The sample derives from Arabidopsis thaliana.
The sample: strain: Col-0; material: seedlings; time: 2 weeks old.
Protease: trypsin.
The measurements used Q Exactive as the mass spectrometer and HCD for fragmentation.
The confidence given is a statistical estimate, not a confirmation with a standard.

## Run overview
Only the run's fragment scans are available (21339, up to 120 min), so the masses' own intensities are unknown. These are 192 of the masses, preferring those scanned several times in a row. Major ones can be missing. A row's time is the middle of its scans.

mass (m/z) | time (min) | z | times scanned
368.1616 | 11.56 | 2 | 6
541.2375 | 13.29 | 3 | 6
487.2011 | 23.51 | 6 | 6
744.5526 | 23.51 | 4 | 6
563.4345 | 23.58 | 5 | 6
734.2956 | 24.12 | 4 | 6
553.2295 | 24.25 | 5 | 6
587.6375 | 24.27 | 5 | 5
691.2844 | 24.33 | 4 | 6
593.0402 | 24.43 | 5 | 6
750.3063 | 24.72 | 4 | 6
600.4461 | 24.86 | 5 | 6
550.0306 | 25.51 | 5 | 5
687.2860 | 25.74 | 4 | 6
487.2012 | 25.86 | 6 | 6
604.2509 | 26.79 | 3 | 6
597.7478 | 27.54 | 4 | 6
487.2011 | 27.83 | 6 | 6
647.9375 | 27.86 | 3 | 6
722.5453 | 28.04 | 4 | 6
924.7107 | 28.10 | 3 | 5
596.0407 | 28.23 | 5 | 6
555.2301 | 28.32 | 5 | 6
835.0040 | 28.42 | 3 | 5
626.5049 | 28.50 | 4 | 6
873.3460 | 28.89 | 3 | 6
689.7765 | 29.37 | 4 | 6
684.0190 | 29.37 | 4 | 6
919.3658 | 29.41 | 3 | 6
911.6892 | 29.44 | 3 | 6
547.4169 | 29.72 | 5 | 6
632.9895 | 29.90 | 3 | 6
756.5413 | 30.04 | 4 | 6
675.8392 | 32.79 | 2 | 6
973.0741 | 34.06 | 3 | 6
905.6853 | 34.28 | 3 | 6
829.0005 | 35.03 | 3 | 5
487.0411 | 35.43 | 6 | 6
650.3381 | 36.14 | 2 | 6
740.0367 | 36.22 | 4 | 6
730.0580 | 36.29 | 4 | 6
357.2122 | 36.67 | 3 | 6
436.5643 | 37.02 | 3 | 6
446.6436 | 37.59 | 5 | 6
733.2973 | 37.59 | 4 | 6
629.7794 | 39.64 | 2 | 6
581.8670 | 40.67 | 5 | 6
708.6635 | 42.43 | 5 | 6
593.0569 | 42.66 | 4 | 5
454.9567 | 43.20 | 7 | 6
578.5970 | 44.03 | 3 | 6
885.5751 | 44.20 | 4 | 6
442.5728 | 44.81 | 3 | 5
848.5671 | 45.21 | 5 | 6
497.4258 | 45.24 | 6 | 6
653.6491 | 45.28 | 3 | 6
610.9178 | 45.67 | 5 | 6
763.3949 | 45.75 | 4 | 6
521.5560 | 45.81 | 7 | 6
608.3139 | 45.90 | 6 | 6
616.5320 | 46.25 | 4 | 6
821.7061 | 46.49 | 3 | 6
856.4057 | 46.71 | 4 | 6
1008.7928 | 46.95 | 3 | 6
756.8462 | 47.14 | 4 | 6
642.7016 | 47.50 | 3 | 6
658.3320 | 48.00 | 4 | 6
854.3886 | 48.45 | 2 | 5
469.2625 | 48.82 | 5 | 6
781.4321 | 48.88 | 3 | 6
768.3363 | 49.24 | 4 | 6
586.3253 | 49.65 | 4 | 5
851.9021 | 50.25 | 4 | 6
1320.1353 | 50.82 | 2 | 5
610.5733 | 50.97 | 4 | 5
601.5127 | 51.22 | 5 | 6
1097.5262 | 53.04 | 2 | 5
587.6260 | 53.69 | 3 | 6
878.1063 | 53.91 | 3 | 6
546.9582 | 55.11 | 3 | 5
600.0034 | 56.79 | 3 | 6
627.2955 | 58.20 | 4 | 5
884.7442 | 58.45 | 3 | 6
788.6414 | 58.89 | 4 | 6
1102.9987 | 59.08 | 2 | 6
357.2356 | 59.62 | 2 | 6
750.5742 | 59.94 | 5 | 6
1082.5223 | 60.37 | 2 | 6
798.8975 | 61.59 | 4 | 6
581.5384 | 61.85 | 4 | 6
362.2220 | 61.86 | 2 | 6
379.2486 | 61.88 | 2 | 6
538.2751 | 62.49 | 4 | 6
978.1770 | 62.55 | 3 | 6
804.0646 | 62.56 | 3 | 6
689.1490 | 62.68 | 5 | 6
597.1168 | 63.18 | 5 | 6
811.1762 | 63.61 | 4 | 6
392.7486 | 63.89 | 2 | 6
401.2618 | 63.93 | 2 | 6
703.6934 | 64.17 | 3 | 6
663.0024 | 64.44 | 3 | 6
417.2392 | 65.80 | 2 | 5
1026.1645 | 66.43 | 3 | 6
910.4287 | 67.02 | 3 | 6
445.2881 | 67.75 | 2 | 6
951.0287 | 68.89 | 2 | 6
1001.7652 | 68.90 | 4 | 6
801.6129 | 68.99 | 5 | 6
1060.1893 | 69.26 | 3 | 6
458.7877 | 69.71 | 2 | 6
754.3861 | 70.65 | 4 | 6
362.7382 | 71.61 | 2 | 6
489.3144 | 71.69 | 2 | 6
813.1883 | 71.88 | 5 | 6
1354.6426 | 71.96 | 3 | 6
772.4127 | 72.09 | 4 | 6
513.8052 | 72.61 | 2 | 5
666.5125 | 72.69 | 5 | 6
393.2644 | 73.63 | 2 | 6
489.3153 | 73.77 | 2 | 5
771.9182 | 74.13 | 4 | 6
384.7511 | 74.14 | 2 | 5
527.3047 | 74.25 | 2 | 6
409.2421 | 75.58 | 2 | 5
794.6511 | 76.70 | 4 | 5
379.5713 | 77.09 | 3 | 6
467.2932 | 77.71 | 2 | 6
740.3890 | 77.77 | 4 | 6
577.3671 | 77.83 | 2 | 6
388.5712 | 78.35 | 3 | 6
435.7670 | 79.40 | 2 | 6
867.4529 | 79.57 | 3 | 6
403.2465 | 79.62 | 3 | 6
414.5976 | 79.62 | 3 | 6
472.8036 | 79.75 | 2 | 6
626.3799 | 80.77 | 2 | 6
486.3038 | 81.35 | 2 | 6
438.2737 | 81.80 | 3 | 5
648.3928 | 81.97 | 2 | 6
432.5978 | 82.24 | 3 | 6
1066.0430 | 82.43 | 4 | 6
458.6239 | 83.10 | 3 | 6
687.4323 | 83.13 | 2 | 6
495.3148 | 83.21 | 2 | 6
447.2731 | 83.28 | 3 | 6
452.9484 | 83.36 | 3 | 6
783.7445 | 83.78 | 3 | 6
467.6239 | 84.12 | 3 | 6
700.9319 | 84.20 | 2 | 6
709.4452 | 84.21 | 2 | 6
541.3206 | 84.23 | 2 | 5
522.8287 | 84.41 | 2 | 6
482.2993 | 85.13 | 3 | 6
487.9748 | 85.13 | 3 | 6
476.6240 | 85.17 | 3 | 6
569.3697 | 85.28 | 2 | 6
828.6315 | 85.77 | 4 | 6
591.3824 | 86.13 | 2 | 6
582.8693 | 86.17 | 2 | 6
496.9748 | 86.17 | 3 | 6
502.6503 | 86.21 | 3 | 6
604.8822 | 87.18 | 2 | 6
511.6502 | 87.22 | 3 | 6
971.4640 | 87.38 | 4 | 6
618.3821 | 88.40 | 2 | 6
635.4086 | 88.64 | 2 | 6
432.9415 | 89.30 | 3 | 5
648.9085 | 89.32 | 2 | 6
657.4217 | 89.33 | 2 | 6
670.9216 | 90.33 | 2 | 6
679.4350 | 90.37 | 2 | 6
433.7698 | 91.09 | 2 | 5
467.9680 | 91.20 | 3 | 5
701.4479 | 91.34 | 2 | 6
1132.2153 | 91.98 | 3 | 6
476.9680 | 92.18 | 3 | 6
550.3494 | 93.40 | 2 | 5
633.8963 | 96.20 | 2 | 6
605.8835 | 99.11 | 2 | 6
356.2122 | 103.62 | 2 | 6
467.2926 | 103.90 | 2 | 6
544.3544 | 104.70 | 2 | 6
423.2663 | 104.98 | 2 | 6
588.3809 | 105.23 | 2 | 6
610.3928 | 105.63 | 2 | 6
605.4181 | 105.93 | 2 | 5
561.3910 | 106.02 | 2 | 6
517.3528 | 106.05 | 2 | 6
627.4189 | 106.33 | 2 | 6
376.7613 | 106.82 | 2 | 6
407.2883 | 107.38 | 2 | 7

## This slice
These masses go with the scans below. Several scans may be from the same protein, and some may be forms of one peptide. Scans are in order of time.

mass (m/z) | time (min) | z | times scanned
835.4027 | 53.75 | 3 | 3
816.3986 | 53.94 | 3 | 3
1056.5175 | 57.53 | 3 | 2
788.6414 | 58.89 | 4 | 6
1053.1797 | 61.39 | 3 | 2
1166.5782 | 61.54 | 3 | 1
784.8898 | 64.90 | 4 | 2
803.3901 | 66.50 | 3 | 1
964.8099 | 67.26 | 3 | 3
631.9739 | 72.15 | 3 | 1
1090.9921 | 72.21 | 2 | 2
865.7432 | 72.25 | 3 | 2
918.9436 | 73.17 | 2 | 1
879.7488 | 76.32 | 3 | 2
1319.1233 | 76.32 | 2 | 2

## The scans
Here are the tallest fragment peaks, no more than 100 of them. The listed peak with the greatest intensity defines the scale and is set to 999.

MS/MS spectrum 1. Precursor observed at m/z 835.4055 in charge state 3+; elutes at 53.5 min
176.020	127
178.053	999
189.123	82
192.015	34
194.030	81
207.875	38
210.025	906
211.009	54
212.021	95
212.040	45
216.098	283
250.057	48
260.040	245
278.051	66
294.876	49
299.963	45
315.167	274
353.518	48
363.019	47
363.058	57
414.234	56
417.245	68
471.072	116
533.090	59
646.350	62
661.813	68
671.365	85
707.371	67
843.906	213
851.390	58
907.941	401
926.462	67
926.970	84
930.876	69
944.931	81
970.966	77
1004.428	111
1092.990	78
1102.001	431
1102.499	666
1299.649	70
Plausible peptides: {"SQVVKEGYTIHGNTGDQWSDLLG": "good"}
Source protein: hypothetical protein (AT9943_LOCUS17021, A0A7G2F1H0)
Marked peaks:
y2+	189.123
b2+	216.098
b3+	315.167
b4+	414.234
b6+	671.365
b13++	707.371
b16++	843.906
b17++	907.941
b20-H2O++	1092.990
b20++	1102.001
b20++ isotope	1102.499
b12+	1299.649

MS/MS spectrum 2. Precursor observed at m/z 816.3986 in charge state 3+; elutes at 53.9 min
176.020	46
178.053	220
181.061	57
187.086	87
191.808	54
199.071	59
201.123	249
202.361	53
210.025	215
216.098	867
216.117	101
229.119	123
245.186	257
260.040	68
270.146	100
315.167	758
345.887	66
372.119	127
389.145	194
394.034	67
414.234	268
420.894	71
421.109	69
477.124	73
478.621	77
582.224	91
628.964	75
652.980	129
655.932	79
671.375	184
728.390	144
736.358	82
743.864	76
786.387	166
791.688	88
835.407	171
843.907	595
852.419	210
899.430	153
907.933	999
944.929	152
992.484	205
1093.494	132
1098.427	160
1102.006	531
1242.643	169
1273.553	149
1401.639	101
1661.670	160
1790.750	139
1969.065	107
Against scan 1, the neutral mass is about 57.02 Da lighter. The peaks in common include scan 1's b2+, b3+, b4+, b6+, b16++, b17++ and b20++. Shifted by that mass: scan 1's b12+ to 1242.643 (b11+ here).
Plausible peptides: {"SQVVKEGYTIHGNTGDQWSDLL": "good"}
Source protein: hypothetical protein (AT9943_LOCUS17021, A0A7G2F1H0)
Marked peaks:
b2-NH3+	199.071
int DL-CO	201.123
b2+	216.098
int DL	229.119
y2+	245.186
b3+	315.167
int WSD	389.145
b4+	414.234
b6+	671.375
b7+	728.390
b15++	786.387
b16++	843.907
b17-NH3++	899.430
b17++	907.933
y17-NH3++	944.929
b20-NH3++	1093.494
b20++	1102.006
b11+	1242.643

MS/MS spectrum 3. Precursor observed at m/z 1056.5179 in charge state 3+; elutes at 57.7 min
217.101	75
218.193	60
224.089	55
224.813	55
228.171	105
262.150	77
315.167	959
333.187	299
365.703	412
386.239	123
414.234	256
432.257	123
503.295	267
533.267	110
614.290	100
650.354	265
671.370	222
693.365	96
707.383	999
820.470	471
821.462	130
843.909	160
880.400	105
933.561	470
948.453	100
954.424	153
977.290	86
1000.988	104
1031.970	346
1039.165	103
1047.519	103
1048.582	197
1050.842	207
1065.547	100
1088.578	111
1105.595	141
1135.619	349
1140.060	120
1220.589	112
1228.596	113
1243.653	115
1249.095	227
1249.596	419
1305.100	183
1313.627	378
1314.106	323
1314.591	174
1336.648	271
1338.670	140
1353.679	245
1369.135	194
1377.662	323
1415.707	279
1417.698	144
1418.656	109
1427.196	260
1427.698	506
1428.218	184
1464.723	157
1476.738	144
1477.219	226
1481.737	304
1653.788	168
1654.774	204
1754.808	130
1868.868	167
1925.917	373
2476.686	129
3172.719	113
Against scan 1, this peptide measures about 663.34 Da heavier. The peaks in common include that scan's b3+, b4+, b6+ and b16++.
Plausible peptides: {"SQVVKEGYTIHGNTGDQW(+31.99)SDLLGFAVASR": "good"}
Source protein: hypothetical protein (AT9943_LOCUS17021, A0A7G2F1H0)
Marked peaks:
int VK	228.171
y2+	262.150
b3+	315.167
y3+	333.187
a4+	386.239
b4+	414.234
y4+	432.257
y5+	503.295
y6+	650.354
b6+	671.370
y7+	707.383
y8+	820.470
b16++	843.909
y9+	933.561
y19++	1031.970
y10+	1048.582
precursor-NH3+++	1050.842
b10-NH3+	1088.578
b10+	1105.595
y11+	1135.619
y22++	1220.589
y23++	1249.095
y23++ isotope	1249.596
y24-NH3++	1305.100
y24++	1313.627
y12-NH3+	1336.648
y12+	1353.679
y25-NH3++	1369.135
y25++	1377.662
y26-NH3++	1418.656
y26++	1427.196
y26++ isotope	1427.698
y13-NH3+	1464.723
y27++	1476.738
y13+	1481.737
y15+	1653.788
y16+	1754.808
y17+	1868.868
y18+	1925.917

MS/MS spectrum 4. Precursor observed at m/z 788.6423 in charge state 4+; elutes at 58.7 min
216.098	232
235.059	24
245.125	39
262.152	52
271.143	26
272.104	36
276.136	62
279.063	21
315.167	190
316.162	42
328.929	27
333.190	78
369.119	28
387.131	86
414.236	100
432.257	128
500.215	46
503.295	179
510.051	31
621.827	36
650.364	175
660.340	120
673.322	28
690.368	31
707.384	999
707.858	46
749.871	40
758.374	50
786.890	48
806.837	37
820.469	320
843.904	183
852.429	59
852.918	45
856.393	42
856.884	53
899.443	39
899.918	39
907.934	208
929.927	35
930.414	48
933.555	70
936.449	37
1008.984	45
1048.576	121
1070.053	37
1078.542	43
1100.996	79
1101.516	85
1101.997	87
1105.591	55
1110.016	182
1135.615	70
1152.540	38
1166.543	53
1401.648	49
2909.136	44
Compared with scan 3, this peptide measures about 15.99 Da lighter. The peaks in common include scan 3's y4+, y5+, y6+, y7+, y8+, y9+, y10+ and y11+.
Plausible peptides: {"SQVVKEGYTIHGNTGDQW(+15.99)SDLLGFAVASR": "good"}
Source protein: hypothetical protein (AT9943_LOCUS17021, A0A7G2F1H0)
Marked peaks:
b2+	216.098
y2-NH3+	245.125
y2+	262.152
int GFA	276.136
b3+	315.167
y3-NH3+	316.162
y3+	333.190
b4+	414.236
y4+	432.257
y5+	503.295
b11++	621.827
y6+	650.364
y12-H2O++	660.340
y7+	707.384
y8+	820.469
b16++	843.904
b17++	907.934
y9+	933.555
b18++	1008.984
y10+	1048.576
b20-H2O++	1100.996
b10+	1105.591
b20++	1110.016
y11+	1135.615
b21++	1166.543

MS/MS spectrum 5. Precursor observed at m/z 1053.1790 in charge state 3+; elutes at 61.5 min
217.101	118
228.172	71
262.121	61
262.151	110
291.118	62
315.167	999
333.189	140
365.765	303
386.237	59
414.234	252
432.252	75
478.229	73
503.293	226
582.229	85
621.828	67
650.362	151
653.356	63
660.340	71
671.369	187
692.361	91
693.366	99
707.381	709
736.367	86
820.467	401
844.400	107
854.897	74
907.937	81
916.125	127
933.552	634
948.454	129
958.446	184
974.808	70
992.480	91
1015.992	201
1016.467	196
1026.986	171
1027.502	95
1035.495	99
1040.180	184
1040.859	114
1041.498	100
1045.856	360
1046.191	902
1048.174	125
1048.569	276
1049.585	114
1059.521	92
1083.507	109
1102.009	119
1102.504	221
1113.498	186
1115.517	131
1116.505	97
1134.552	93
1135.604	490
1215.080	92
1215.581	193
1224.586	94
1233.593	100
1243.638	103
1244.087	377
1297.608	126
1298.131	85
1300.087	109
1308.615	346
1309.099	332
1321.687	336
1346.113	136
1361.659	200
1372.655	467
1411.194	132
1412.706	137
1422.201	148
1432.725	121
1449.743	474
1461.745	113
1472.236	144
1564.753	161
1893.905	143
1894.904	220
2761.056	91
Compared with scan 4, this peptide measures about 5.98 Da heavier. Recurring here: that scan's y4+, y5+, y6+, y7+, y8+, y9+, y10+ and y11+.
Plausible peptides: {"SQVVKEGYTIHGNTGDQWSDLLGFAVASR + a sodium ion in place of a proton (+21.982 Da) (site open)": "good"}
Source protein: hypothetical protein (AT9943_LOCUS17021, A0A7G2F1H0)
Marked peaks:
int VK	228.172
y2+	262.151
b3+	315.167
y3+	333.189
a4+	386.237
b4+	414.234
y4+	432.252
int KEGY	478.229
y5+	503.293
b11++	621.828
y6+	650.362
b6-H2O+	653.356
b6+	671.369
y7+	707.381
y8+	820.467
b16++	854.897
y9+	933.552
y18++	958.446
y19++	1026.986
y10+	1048.569
y20++	1083.507
y11+	1135.604
y22++	1215.581
y23++	1244.087
y24-NH3++	1300.087
y24++	1308.615
y12+	1321.687
y25++	1372.655
y26++	1422.201
y13-NH3+	1432.725
y13+	1449.743

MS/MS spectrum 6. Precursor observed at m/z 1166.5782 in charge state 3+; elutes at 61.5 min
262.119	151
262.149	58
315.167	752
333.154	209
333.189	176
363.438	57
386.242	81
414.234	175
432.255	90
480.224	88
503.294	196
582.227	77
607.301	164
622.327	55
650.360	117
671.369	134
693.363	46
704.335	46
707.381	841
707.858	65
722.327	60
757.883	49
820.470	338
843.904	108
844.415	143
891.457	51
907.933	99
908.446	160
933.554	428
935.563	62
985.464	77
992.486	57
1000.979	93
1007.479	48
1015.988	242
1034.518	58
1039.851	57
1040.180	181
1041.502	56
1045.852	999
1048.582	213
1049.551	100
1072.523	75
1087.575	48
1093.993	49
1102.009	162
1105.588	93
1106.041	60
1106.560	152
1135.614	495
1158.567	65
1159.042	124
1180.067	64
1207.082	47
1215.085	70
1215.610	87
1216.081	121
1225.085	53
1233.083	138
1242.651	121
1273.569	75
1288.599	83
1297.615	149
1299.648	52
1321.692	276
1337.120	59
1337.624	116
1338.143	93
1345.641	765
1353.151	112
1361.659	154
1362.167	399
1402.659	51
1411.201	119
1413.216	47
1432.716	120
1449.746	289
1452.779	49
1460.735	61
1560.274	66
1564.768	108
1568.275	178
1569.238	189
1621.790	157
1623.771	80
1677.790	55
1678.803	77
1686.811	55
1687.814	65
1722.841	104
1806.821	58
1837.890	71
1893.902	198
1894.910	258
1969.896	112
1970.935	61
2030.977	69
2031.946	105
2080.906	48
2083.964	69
Against scan 1, this peptide measures about 993.52 Da heavier. Recurring here: scan 1's b3+, b4+, b6+, b12+, b16++, b17++ and b20++.
Plausible peptides: {"SQVVKEGYTIHGNTGDQWSDLLGFAVASRSFK": "good"}
Source protein: hypothetical protein (AT9943_LOCUS17021, A0A7G2F1H0)
Marked peaks:
b3+	315.167
a4+	386.242
b4+	414.234
b6+	671.369
b14++	757.883
b16++	843.904
b8+	891.457
b17++	907.933
b9+	992.486
b18++	1000.979
y19-NH3++	1034.518
b10-H2O+	1087.575
b20++	1102.009
b10+	1105.588
b21++	1158.567
b22++	1215.085
b11+	1242.651
b12+	1299.648
b16+	1686.811
b16+ isotope	1687.814

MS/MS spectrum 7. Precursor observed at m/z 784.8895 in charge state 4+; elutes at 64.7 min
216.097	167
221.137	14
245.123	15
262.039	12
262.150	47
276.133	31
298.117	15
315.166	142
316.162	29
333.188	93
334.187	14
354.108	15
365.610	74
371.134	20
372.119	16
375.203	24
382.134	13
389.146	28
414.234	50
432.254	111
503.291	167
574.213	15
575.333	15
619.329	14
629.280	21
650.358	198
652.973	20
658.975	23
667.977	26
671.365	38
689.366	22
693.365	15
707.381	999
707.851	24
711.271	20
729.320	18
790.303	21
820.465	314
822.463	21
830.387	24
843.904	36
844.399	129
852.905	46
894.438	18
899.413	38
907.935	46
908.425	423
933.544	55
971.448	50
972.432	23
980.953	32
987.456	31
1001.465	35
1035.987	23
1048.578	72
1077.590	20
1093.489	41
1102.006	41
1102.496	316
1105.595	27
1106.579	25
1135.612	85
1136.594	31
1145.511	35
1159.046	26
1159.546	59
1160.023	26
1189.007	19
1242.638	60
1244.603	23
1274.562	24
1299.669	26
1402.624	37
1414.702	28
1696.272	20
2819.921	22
Relative to scan 4, this peptide measures about 15.01 Da lighter. The peaks in common include that scan's y4+, y5+, y6+, y7+, y8+, y9+, y10+ and y11+. Moved by the same mass, divided by the ion's charge: scan 4's b18++ to 1001.465, b20++ to 1102.496, b21++ to 1159.046.
Plausible peptides: {"SQVVKEGYTIHGN(+0.98)TGDQWSDLLGFAVASR": "firm"}
Source protein: hypothetical protein (AT9943_LOCUS17021, A0A7G2F1H0)
Marked peaks:
b2+	216.097
y2-NH3+	245.123
y2+	262.150
int GFA	276.133
b3+	315.166
y3-NH3+	316.162
y3+	333.188
int WSD-H2O	371.134
int GFAV	375.203
int WSD	389.146
b4+	414.234
y4+	432.254
y5+	503.291
y6+	650.358
b18+++	667.977
b6+	671.365
y7-H2O+	689.366
y7+	707.381
b13++	707.851
y8+	820.465
b16++	844.399
y16-H2O++	852.905
b17-H2O++	899.413
b17++	908.425
y9+	933.544
b18++	1001.465
b19-H2O++	1035.987
y10+	1048.578
a10+	1077.590
b20-H2O++	1093.489
b20++	1102.496
b10+	1105.595
y11+	1135.612
b21++	1159.046
b21++ isotope	1159.546
b11+	1242.638
b12+	1299.669
b13+	1414.702

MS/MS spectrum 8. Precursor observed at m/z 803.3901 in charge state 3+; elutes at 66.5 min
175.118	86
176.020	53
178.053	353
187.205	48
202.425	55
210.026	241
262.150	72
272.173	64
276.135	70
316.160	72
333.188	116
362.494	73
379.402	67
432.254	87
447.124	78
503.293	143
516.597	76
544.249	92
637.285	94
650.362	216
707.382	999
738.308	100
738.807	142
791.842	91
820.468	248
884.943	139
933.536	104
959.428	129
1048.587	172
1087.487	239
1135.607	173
Against scan 7, the neutral mass is about 728.38 Da lighter. The peaks in common include scan 7's y4+, y5+, y6+, y7+, y8+, y9+, y10+ and y11+. Shifted by that mass, divided by the ion's charge: scan 7's b17++ to 544.249 (b10++ here), b18++ to 637.285 (b11++ here), b20++ to 738.308 (b13++ here).
Plausible peptides: {"YTIHGNTGDQWSDLLGFAVASR": "firm"}
Source protein: hypothetical protein (AT9943_LOCUS17021, A0A7G2F1H0)
Marked peaks:
y1+	175.118
y2+	262.150
int GFA	276.135
y3-NH3+	316.160
y3+	333.188
y4+	432.254
y5+	503.293
b10++	544.249
b11++	637.285
y6+	650.362
y7+	707.382
b13++	738.308
b13++ isotope	738.807
y8+	820.468
y9+	933.536
b9+	959.428
y10+	1048.587
b10+	1087.487
y11+	1135.607

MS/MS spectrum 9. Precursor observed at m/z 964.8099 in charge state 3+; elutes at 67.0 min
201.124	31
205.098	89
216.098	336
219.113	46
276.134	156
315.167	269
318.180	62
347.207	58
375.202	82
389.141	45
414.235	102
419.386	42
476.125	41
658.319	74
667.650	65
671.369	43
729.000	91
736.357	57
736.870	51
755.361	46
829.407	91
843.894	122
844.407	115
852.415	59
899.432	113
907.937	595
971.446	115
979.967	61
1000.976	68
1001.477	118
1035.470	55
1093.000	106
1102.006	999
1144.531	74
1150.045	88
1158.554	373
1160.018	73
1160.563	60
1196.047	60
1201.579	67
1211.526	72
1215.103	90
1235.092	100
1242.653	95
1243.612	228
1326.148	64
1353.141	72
Compared with scan 1, the neutral mass is about 388.21 Da heavier. Shared peaks include that scan's b2+, b3+, b4+, b6+, b16++, b17++ and b20++.
Plausible peptides: {"SQVVKEGYTIHGNTGDQWSDLLGFAVA": "firm"}
Source protein: hypothetical protein (AT9943_LOCUS17021, A0A7G2F1H0)
Marked peaks:
int GF	205.098
b2+	216.098
int FA	219.113
int GFA	276.134
b3+	315.167
int LGF	318.180
int GFAV	375.202
b4+	414.235
b6+	671.369
b16++	843.894
b17-NH3++	899.432
b17++	907.937
b18++	1000.976
y19++	1001.477
b19-H2O++	1035.470
b20-H2O++	1093.000
b20++	1102.006
b21-NH3++	1150.045
b21++	1158.554
b22++	1215.103
b23-NH3++	1235.092
b11+	1242.653
b23++	1243.612

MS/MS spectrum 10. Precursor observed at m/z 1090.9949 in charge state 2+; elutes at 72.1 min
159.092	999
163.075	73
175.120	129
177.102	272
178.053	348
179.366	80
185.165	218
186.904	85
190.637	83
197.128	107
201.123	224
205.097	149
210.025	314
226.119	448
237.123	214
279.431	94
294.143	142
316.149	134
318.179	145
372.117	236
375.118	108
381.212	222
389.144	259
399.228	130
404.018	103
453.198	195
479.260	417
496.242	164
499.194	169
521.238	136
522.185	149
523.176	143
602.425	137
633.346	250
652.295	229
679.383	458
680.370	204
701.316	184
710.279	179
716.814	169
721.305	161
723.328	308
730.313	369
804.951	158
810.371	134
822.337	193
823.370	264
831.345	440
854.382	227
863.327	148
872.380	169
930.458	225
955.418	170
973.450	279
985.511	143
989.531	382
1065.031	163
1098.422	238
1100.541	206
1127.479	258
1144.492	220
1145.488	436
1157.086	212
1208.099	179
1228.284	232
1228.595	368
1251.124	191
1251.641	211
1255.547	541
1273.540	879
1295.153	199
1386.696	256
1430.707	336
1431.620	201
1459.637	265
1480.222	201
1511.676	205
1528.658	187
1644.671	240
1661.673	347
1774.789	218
Plausible peptides: {"EGYTIHGNTGDQWSDLLGFA": "firm"}
Source protein: hypothetical protein (AT9943_LOCUS17021, A0A7G2F1H0)
Marked peaks:
immonium W	159.092
y2+	237.123
y3+	294.143
int SDL	316.149
int LGF	318.179
int WSD	389.144
b6+	701.316
b13-H2O++	721.305
b13++	730.313
b15-H2O++	822.337
b15++	831.345
b8-H2O+	854.382
b8+	872.380
b9-H2O+	955.418
b9+	973.450
b11-H2O+	1127.479
b11+	1145.488
b12-H2O+	1255.547
b12+	1273.540
a13+	1431.620
b13+	1459.637
b14-H2O+	1528.658
b15-NH3+	1644.671
b15+	1661.673
b16+	1774.789

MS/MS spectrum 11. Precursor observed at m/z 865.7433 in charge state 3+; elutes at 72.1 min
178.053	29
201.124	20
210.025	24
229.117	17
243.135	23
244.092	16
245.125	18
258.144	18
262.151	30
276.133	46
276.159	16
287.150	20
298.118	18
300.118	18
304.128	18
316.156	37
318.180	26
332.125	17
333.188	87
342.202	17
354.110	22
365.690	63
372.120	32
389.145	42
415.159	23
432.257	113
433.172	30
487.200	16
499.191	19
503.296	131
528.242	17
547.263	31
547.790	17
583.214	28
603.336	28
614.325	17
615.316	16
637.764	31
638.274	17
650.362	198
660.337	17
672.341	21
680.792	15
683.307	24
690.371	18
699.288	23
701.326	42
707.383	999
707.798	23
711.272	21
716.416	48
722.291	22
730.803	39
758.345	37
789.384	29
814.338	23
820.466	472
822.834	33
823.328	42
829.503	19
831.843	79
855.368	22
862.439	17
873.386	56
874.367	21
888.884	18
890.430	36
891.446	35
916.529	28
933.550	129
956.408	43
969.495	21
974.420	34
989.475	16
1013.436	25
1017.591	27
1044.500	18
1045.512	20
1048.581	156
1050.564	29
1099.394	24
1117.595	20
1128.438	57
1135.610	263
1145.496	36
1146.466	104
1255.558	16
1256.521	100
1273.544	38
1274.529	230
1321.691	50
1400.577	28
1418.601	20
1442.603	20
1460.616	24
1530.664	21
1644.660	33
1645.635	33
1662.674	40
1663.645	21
Compared with scan 7, this peptide measures about 541.32 Da lighter. Recurring here: scan 7's y4+, y5+, y6+, y7+, y8+, y9+, y10+ and y11+. Moved by the same mass, divided by the ion's charge: that scan's b11+ to 701.326 (b6+ here), b12+ to 758.345 (b7+ here), b13+ to 873.386 (b8+ here), b17++ to 637.764 (b12++ here), b18++ to 730.803 (b13++ here).
Plausible peptides: {"EGYTIHGN(+0.98)TGDQWSDLLGFAVASR": "firm"}
Source protein: hypothetical protein (AT9943_LOCUS17021, A0A7G2F1H0)
Marked peaks:
int DL-CO	201.124
int DL	229.117
int DQ	244.092
y2-NH3+	245.125
int VAS	258.144
y2+	262.151
int GFA	276.133
int LGF	318.180
b3-H2O+	332.125
y3+	333.188
int DLL	342.202
int WSD	389.145
y4+	432.257
b4-H2O+	433.172
y5+	503.296
b12++	637.764
y6+	650.362
b6-H2O+	683.307
b6+	701.326
y7+	707.383
b13-NH3++	722.291
b13++	730.803
b7+	758.345
y8+	820.466
b15-H2O++	822.834
b15-NH3++	823.328
b15++	831.843
b8-H2O+	855.368
b8+	873.386
y9-NH3+	916.529
y9+	933.550
b9-H2O+	956.408
b9+	974.420
b10-H2O+	1013.436
y10+	1048.581
y11-H2O+	1117.595
y11+	1135.610
b11+	1146.466
b12-H2O+	1256.521
b12+	1274.529
y12+	1321.691
b13-H2O+	1442.603
b13+	1460.616
b15-H2O+	1644.660
b15-NH3+	1645.635
b15+	1662.674

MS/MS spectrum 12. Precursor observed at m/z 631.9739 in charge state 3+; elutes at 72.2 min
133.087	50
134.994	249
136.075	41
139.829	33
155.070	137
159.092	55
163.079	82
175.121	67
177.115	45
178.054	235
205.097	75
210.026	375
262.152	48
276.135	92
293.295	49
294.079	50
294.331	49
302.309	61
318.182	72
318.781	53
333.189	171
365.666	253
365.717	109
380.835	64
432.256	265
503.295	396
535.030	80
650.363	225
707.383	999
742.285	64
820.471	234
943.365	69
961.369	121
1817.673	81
Against scan 8, the neutral mass is about 514.25 Da lighter. The peaks in common include that scan's y1+, y2+, y3+, y4+, y5+, y6+, y7+ and y8+.
Plausible peptides: {"GNTGDQWSDLLGFAVASR": "firm"}
Source protein: hypothetical protein (AT9943_LOCUS17021, A0A7G2F1H0)
Marked peaks:
immonium W	159.092
y1+	175.121
int GF	205.097
y2+	262.152
int GFA	276.135
int LGF	318.182
y3+	333.189
y4+	432.256
y5+	503.295
y6+	650.363
y7+	707.383
b7-NH3+	742.285
y8+	820.471
b9-H2O+	943.365
b9+	961.369

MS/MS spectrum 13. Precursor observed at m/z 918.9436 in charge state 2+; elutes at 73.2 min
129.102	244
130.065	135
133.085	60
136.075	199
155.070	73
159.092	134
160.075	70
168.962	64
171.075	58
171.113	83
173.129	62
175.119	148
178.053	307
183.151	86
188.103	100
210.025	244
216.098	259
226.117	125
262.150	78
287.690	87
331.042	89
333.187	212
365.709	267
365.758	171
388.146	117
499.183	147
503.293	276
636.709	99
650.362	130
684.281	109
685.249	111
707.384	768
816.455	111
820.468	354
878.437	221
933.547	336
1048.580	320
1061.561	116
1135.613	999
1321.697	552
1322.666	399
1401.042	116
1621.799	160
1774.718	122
Compared with scan 12, this peptide measures about 57.03 Da lighter. The peaks in common include scan 12's y1+, y2+, y3+, y5+, y6+, y7+ and y8+.
Plausible peptides: {"NTGDQWSDLLGFAVASR": "firm"}
Source protein: hypothetical protein (AT9943_LOCUS17021, A0A7G2F1H0)
Marked peaks:
immonium W	159.092
int LG	171.113
y1+	175.119
a2+	188.103
b2+	216.098
y2+	262.150
y3+	333.187
b4+	388.146
b5-NH3+	499.183
y5+	503.293
y6+	650.362
b6-H2O+	684.281
y7+	707.384
y8+	820.468
y9+	933.547
y10+	1048.580
y11+	1135.613
y12+	1321.697
y15+	1621.799

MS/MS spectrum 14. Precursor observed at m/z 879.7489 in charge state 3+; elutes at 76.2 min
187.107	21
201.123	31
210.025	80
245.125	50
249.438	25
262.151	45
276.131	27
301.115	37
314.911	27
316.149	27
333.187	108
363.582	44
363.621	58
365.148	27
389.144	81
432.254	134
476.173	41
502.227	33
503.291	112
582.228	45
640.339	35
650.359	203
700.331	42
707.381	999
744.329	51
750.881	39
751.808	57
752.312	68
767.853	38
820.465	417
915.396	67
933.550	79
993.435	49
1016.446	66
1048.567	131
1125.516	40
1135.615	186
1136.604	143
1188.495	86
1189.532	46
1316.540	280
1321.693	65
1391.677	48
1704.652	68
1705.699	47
Against scan 11, the neutral mass is about 42.02 Da heavier. The peaks in common include scan 11's y5+, y6+, y7+, y8+, y9+, y10+, y11+ and y12+. Moved by the same mass, divided by the ion's charge: that scan's b8+ to 915.396, b9+ to 1016.446, b11+ to 1188.495, b12+ to 1316.540, b13++ to 751.808.
Plausible peptides: {"(+43.01)-EGYTIHGNTGDQWSDLLGFAVASR": "fair"}
Source protein: hypothetical protein (AT9943_LOCUS17021, A0A7G2F1H0), if the peptide is right
Marked peaks:
y2-NH3+	245.125
y2+	262.151
int GDQ	301.115
int SDL	316.149
y3+	333.187
a3+	365.148
int WSD	389.144
y4+	432.254
b4-H2O+	476.173
int WSDL	502.227
y5+	503.291
y6+	650.359
y7+	707.381
b6+	744.329
b13++	751.808
b13++ isotope	752.312
y8+	820.465
b8+	915.396
y9+	933.550
b9+	1016.446
y10+	1048.567
y11+	1135.615
b11+	1188.495
b12+	1316.540
y12+	1321.693

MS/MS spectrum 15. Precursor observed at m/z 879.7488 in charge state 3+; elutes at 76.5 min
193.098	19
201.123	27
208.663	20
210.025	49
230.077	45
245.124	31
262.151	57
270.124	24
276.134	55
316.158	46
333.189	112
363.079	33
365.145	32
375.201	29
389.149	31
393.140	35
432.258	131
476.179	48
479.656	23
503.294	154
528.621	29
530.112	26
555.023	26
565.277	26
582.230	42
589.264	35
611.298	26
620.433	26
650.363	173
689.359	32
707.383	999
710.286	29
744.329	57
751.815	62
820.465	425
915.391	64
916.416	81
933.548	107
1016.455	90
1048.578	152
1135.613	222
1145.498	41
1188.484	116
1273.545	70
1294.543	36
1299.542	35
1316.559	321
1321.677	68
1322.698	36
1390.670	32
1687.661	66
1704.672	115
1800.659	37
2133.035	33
Compared with scan 11, this peptide measures about 42.02 Da heavier. The peaks in common include that scan's y5+, y6+, y7+, y8+, y9+, y10+, y11+ and y12+. Moved by the same mass, divided by the ion's charge: scan 11's b8+ to 915.391, b9+ to 1016.455, b11+ to 1188.484, b12+ to 1316.559, b13++ to 751.815.
Plausible peptides: {"(+43.01)-EGYTIHGNTGDQWSDLLGFAVASR": "good"}
Source protein: hypothetical protein (AT9943_LOCUS17021, A0A7G2F1H0)
Marked peaks:
b2+	230.077
y2-NH3+	245.124
y2+	262.151
int GFA	276.134
y3-NH3+	316.158
y3+	333.189
a3+	365.145
int GFAV	375.201
b3+	393.140
y4+	432.258
b4-H2O+	476.179
y5+	503.294
b5-H2O+	589.264
y6+	650.363
y7+	707.383
b6+	744.329
b13++	751.815
y8+	820.465
b8+	915.391
y9+	933.548
b9+	1016.455
y10+	1048.578
y11+	1135.613
b11+	1188.484
b12-NH3+	1299.542
b12+	1316.559
y12+	1321.677
b15-NH3+	1687.661
b15+	1704.672

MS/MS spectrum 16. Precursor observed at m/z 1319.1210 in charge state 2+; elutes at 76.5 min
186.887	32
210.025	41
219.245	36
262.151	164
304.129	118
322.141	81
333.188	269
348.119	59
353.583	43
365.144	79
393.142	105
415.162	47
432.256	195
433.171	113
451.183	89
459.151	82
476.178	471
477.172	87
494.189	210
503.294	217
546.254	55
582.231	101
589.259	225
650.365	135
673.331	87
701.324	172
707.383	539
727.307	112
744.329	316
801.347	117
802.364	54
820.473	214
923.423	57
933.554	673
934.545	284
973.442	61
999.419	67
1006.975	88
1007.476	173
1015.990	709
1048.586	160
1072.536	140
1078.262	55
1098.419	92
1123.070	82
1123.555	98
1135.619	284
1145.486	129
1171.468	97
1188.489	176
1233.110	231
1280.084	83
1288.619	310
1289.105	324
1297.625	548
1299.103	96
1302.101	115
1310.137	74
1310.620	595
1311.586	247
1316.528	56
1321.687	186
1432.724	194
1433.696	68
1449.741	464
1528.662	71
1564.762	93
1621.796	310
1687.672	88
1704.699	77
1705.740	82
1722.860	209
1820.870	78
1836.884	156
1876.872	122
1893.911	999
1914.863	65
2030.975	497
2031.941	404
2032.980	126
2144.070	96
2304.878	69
The same neutral mass as scan 15, at another charge and at about the same time. The peaks in common include scan 15's y5+, y6+, y7+, y8+, y9+, y10+, y11+ and y12+.
Plausible peptides: {"(+43.01)-EGYTIHGNTGDQWSDLLGFAVASR": "good"}
Source protein: hypothetical protein (AT9943_LOCUS17021, A0A7G2F1H0)
Marked peaks:
y2+	262.151
int GYT-H2O	304.129
int GYT	322.141
y3+	333.188
a3+	365.144
b3+	393.142
y4+	432.256
b4-H2O+	476.178
b4+	494.189
y5+	503.294
b5-H2O+	589.259
y6+	650.365
y7+	707.383
b6+	744.329
b7+	801.347
y8+	820.473
y9+	933.554
b9-NH3+	999.419
y19-H2O++	1006.975
y19-NH3++	1007.476
y19++	1015.990
y10+	1048.586
y20++	1072.536
y21++	1123.070
y11+	1135.619
b11-NH3+	1171.468
b11+	1188.489
y23++	1233.110
precursor-H2O++	1310.137
precursor-NH3++	1310.620
b12+	1316.528
y12+	1321.687
y13-NH3+	1432.724
y13+	1449.741
y14+	1564.762
y15+	1621.796
b15-NH3+	1687.672
b15+	1704.699
y16+	1722.860
y17+	1836.884
y18-NH3+	1876.872
y18+	1893.911
y19+	2030.975
y20+	2144.070

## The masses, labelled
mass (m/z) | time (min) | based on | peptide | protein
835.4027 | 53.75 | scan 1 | SQVVKEGYTIHGNTGDQWSDLLG | hypothetical protein (A0A7G2F1H0)
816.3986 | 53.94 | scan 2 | SQVVKEGYTIHGNTGDQWSDLL | hypothetical protein (A0A7G2F1H0)
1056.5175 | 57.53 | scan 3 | SQVVKEGYTIHGNTGDQW(+31.99)SDLLGFAVASR | hypothetical protein (A0A7G2F1H0)
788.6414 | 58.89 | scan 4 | SQVVKEGYTIHGNTGDQW(+15.99)SDLLGFAVASR | hypothetical protein (A0A7G2F1H0)
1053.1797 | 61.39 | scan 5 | SQVVKEGYTIHGNTGDQWSDLLGFAVASR plus a sodium ion in place of a proton (+21.982 Da), site not determined | hypothetical protein (A0A7G2F1H0)
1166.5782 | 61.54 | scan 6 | SQVVKEGYTIHGNTGDQWSDLLGFAVASRSFK | hypothetical protein (A0A7G2F1H0)
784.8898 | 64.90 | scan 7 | SQVVKEGYTIHGN(+0.98)TGDQWSDLLGFAVASR | hypothetical protein (A0A7G2F1H0)
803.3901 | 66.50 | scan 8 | YTIHGNTGDQWSDLLGFAVASR | hypothetical protein (A0A7G2F1H0)
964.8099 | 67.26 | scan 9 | SQVVKEGYTIHGNTGDQWSDLLGFAVA | hypothetical protein (A0A7G2F1H0)
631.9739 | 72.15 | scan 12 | GNTGDQWSDLLGFAVASR | hypothetical protein (A0A7G2F1H0)
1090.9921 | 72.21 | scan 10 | EGYTIHGNTGDQWSDLLGFA | hypothetical protein (A0A7G2F1H0)
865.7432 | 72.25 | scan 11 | EGYTIHGN(+0.98)TGDQWSDLLGFAVASR | hypothetical protein (A0A7G2F1H0)
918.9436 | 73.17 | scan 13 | NTGDQWSDLLGFAVASR | hypothetical protein (A0A7G2F1H0)
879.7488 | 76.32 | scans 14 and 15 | (+43.01)-EGYTIHGNTGDQWSDLLGFAVASR | hypothetical protein (A0A7G2F1H0)
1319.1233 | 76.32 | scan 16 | (+43.01)-EGYTIHGNTGDQWSDLLGFAVASR | hypothetical protein (A0A7G2F1H0)

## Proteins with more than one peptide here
- Scans 1, 2, 3, 4, 5, 6, 7, 8, 9, 10, 11, 12, 13, 15 and 16: 10 peptides of hypothetical protein (AT9943_LOCUS17021, A0A7G2F1H0). These scans cover residues 216-247 of its 501 residues. Scan 14 may belong here too.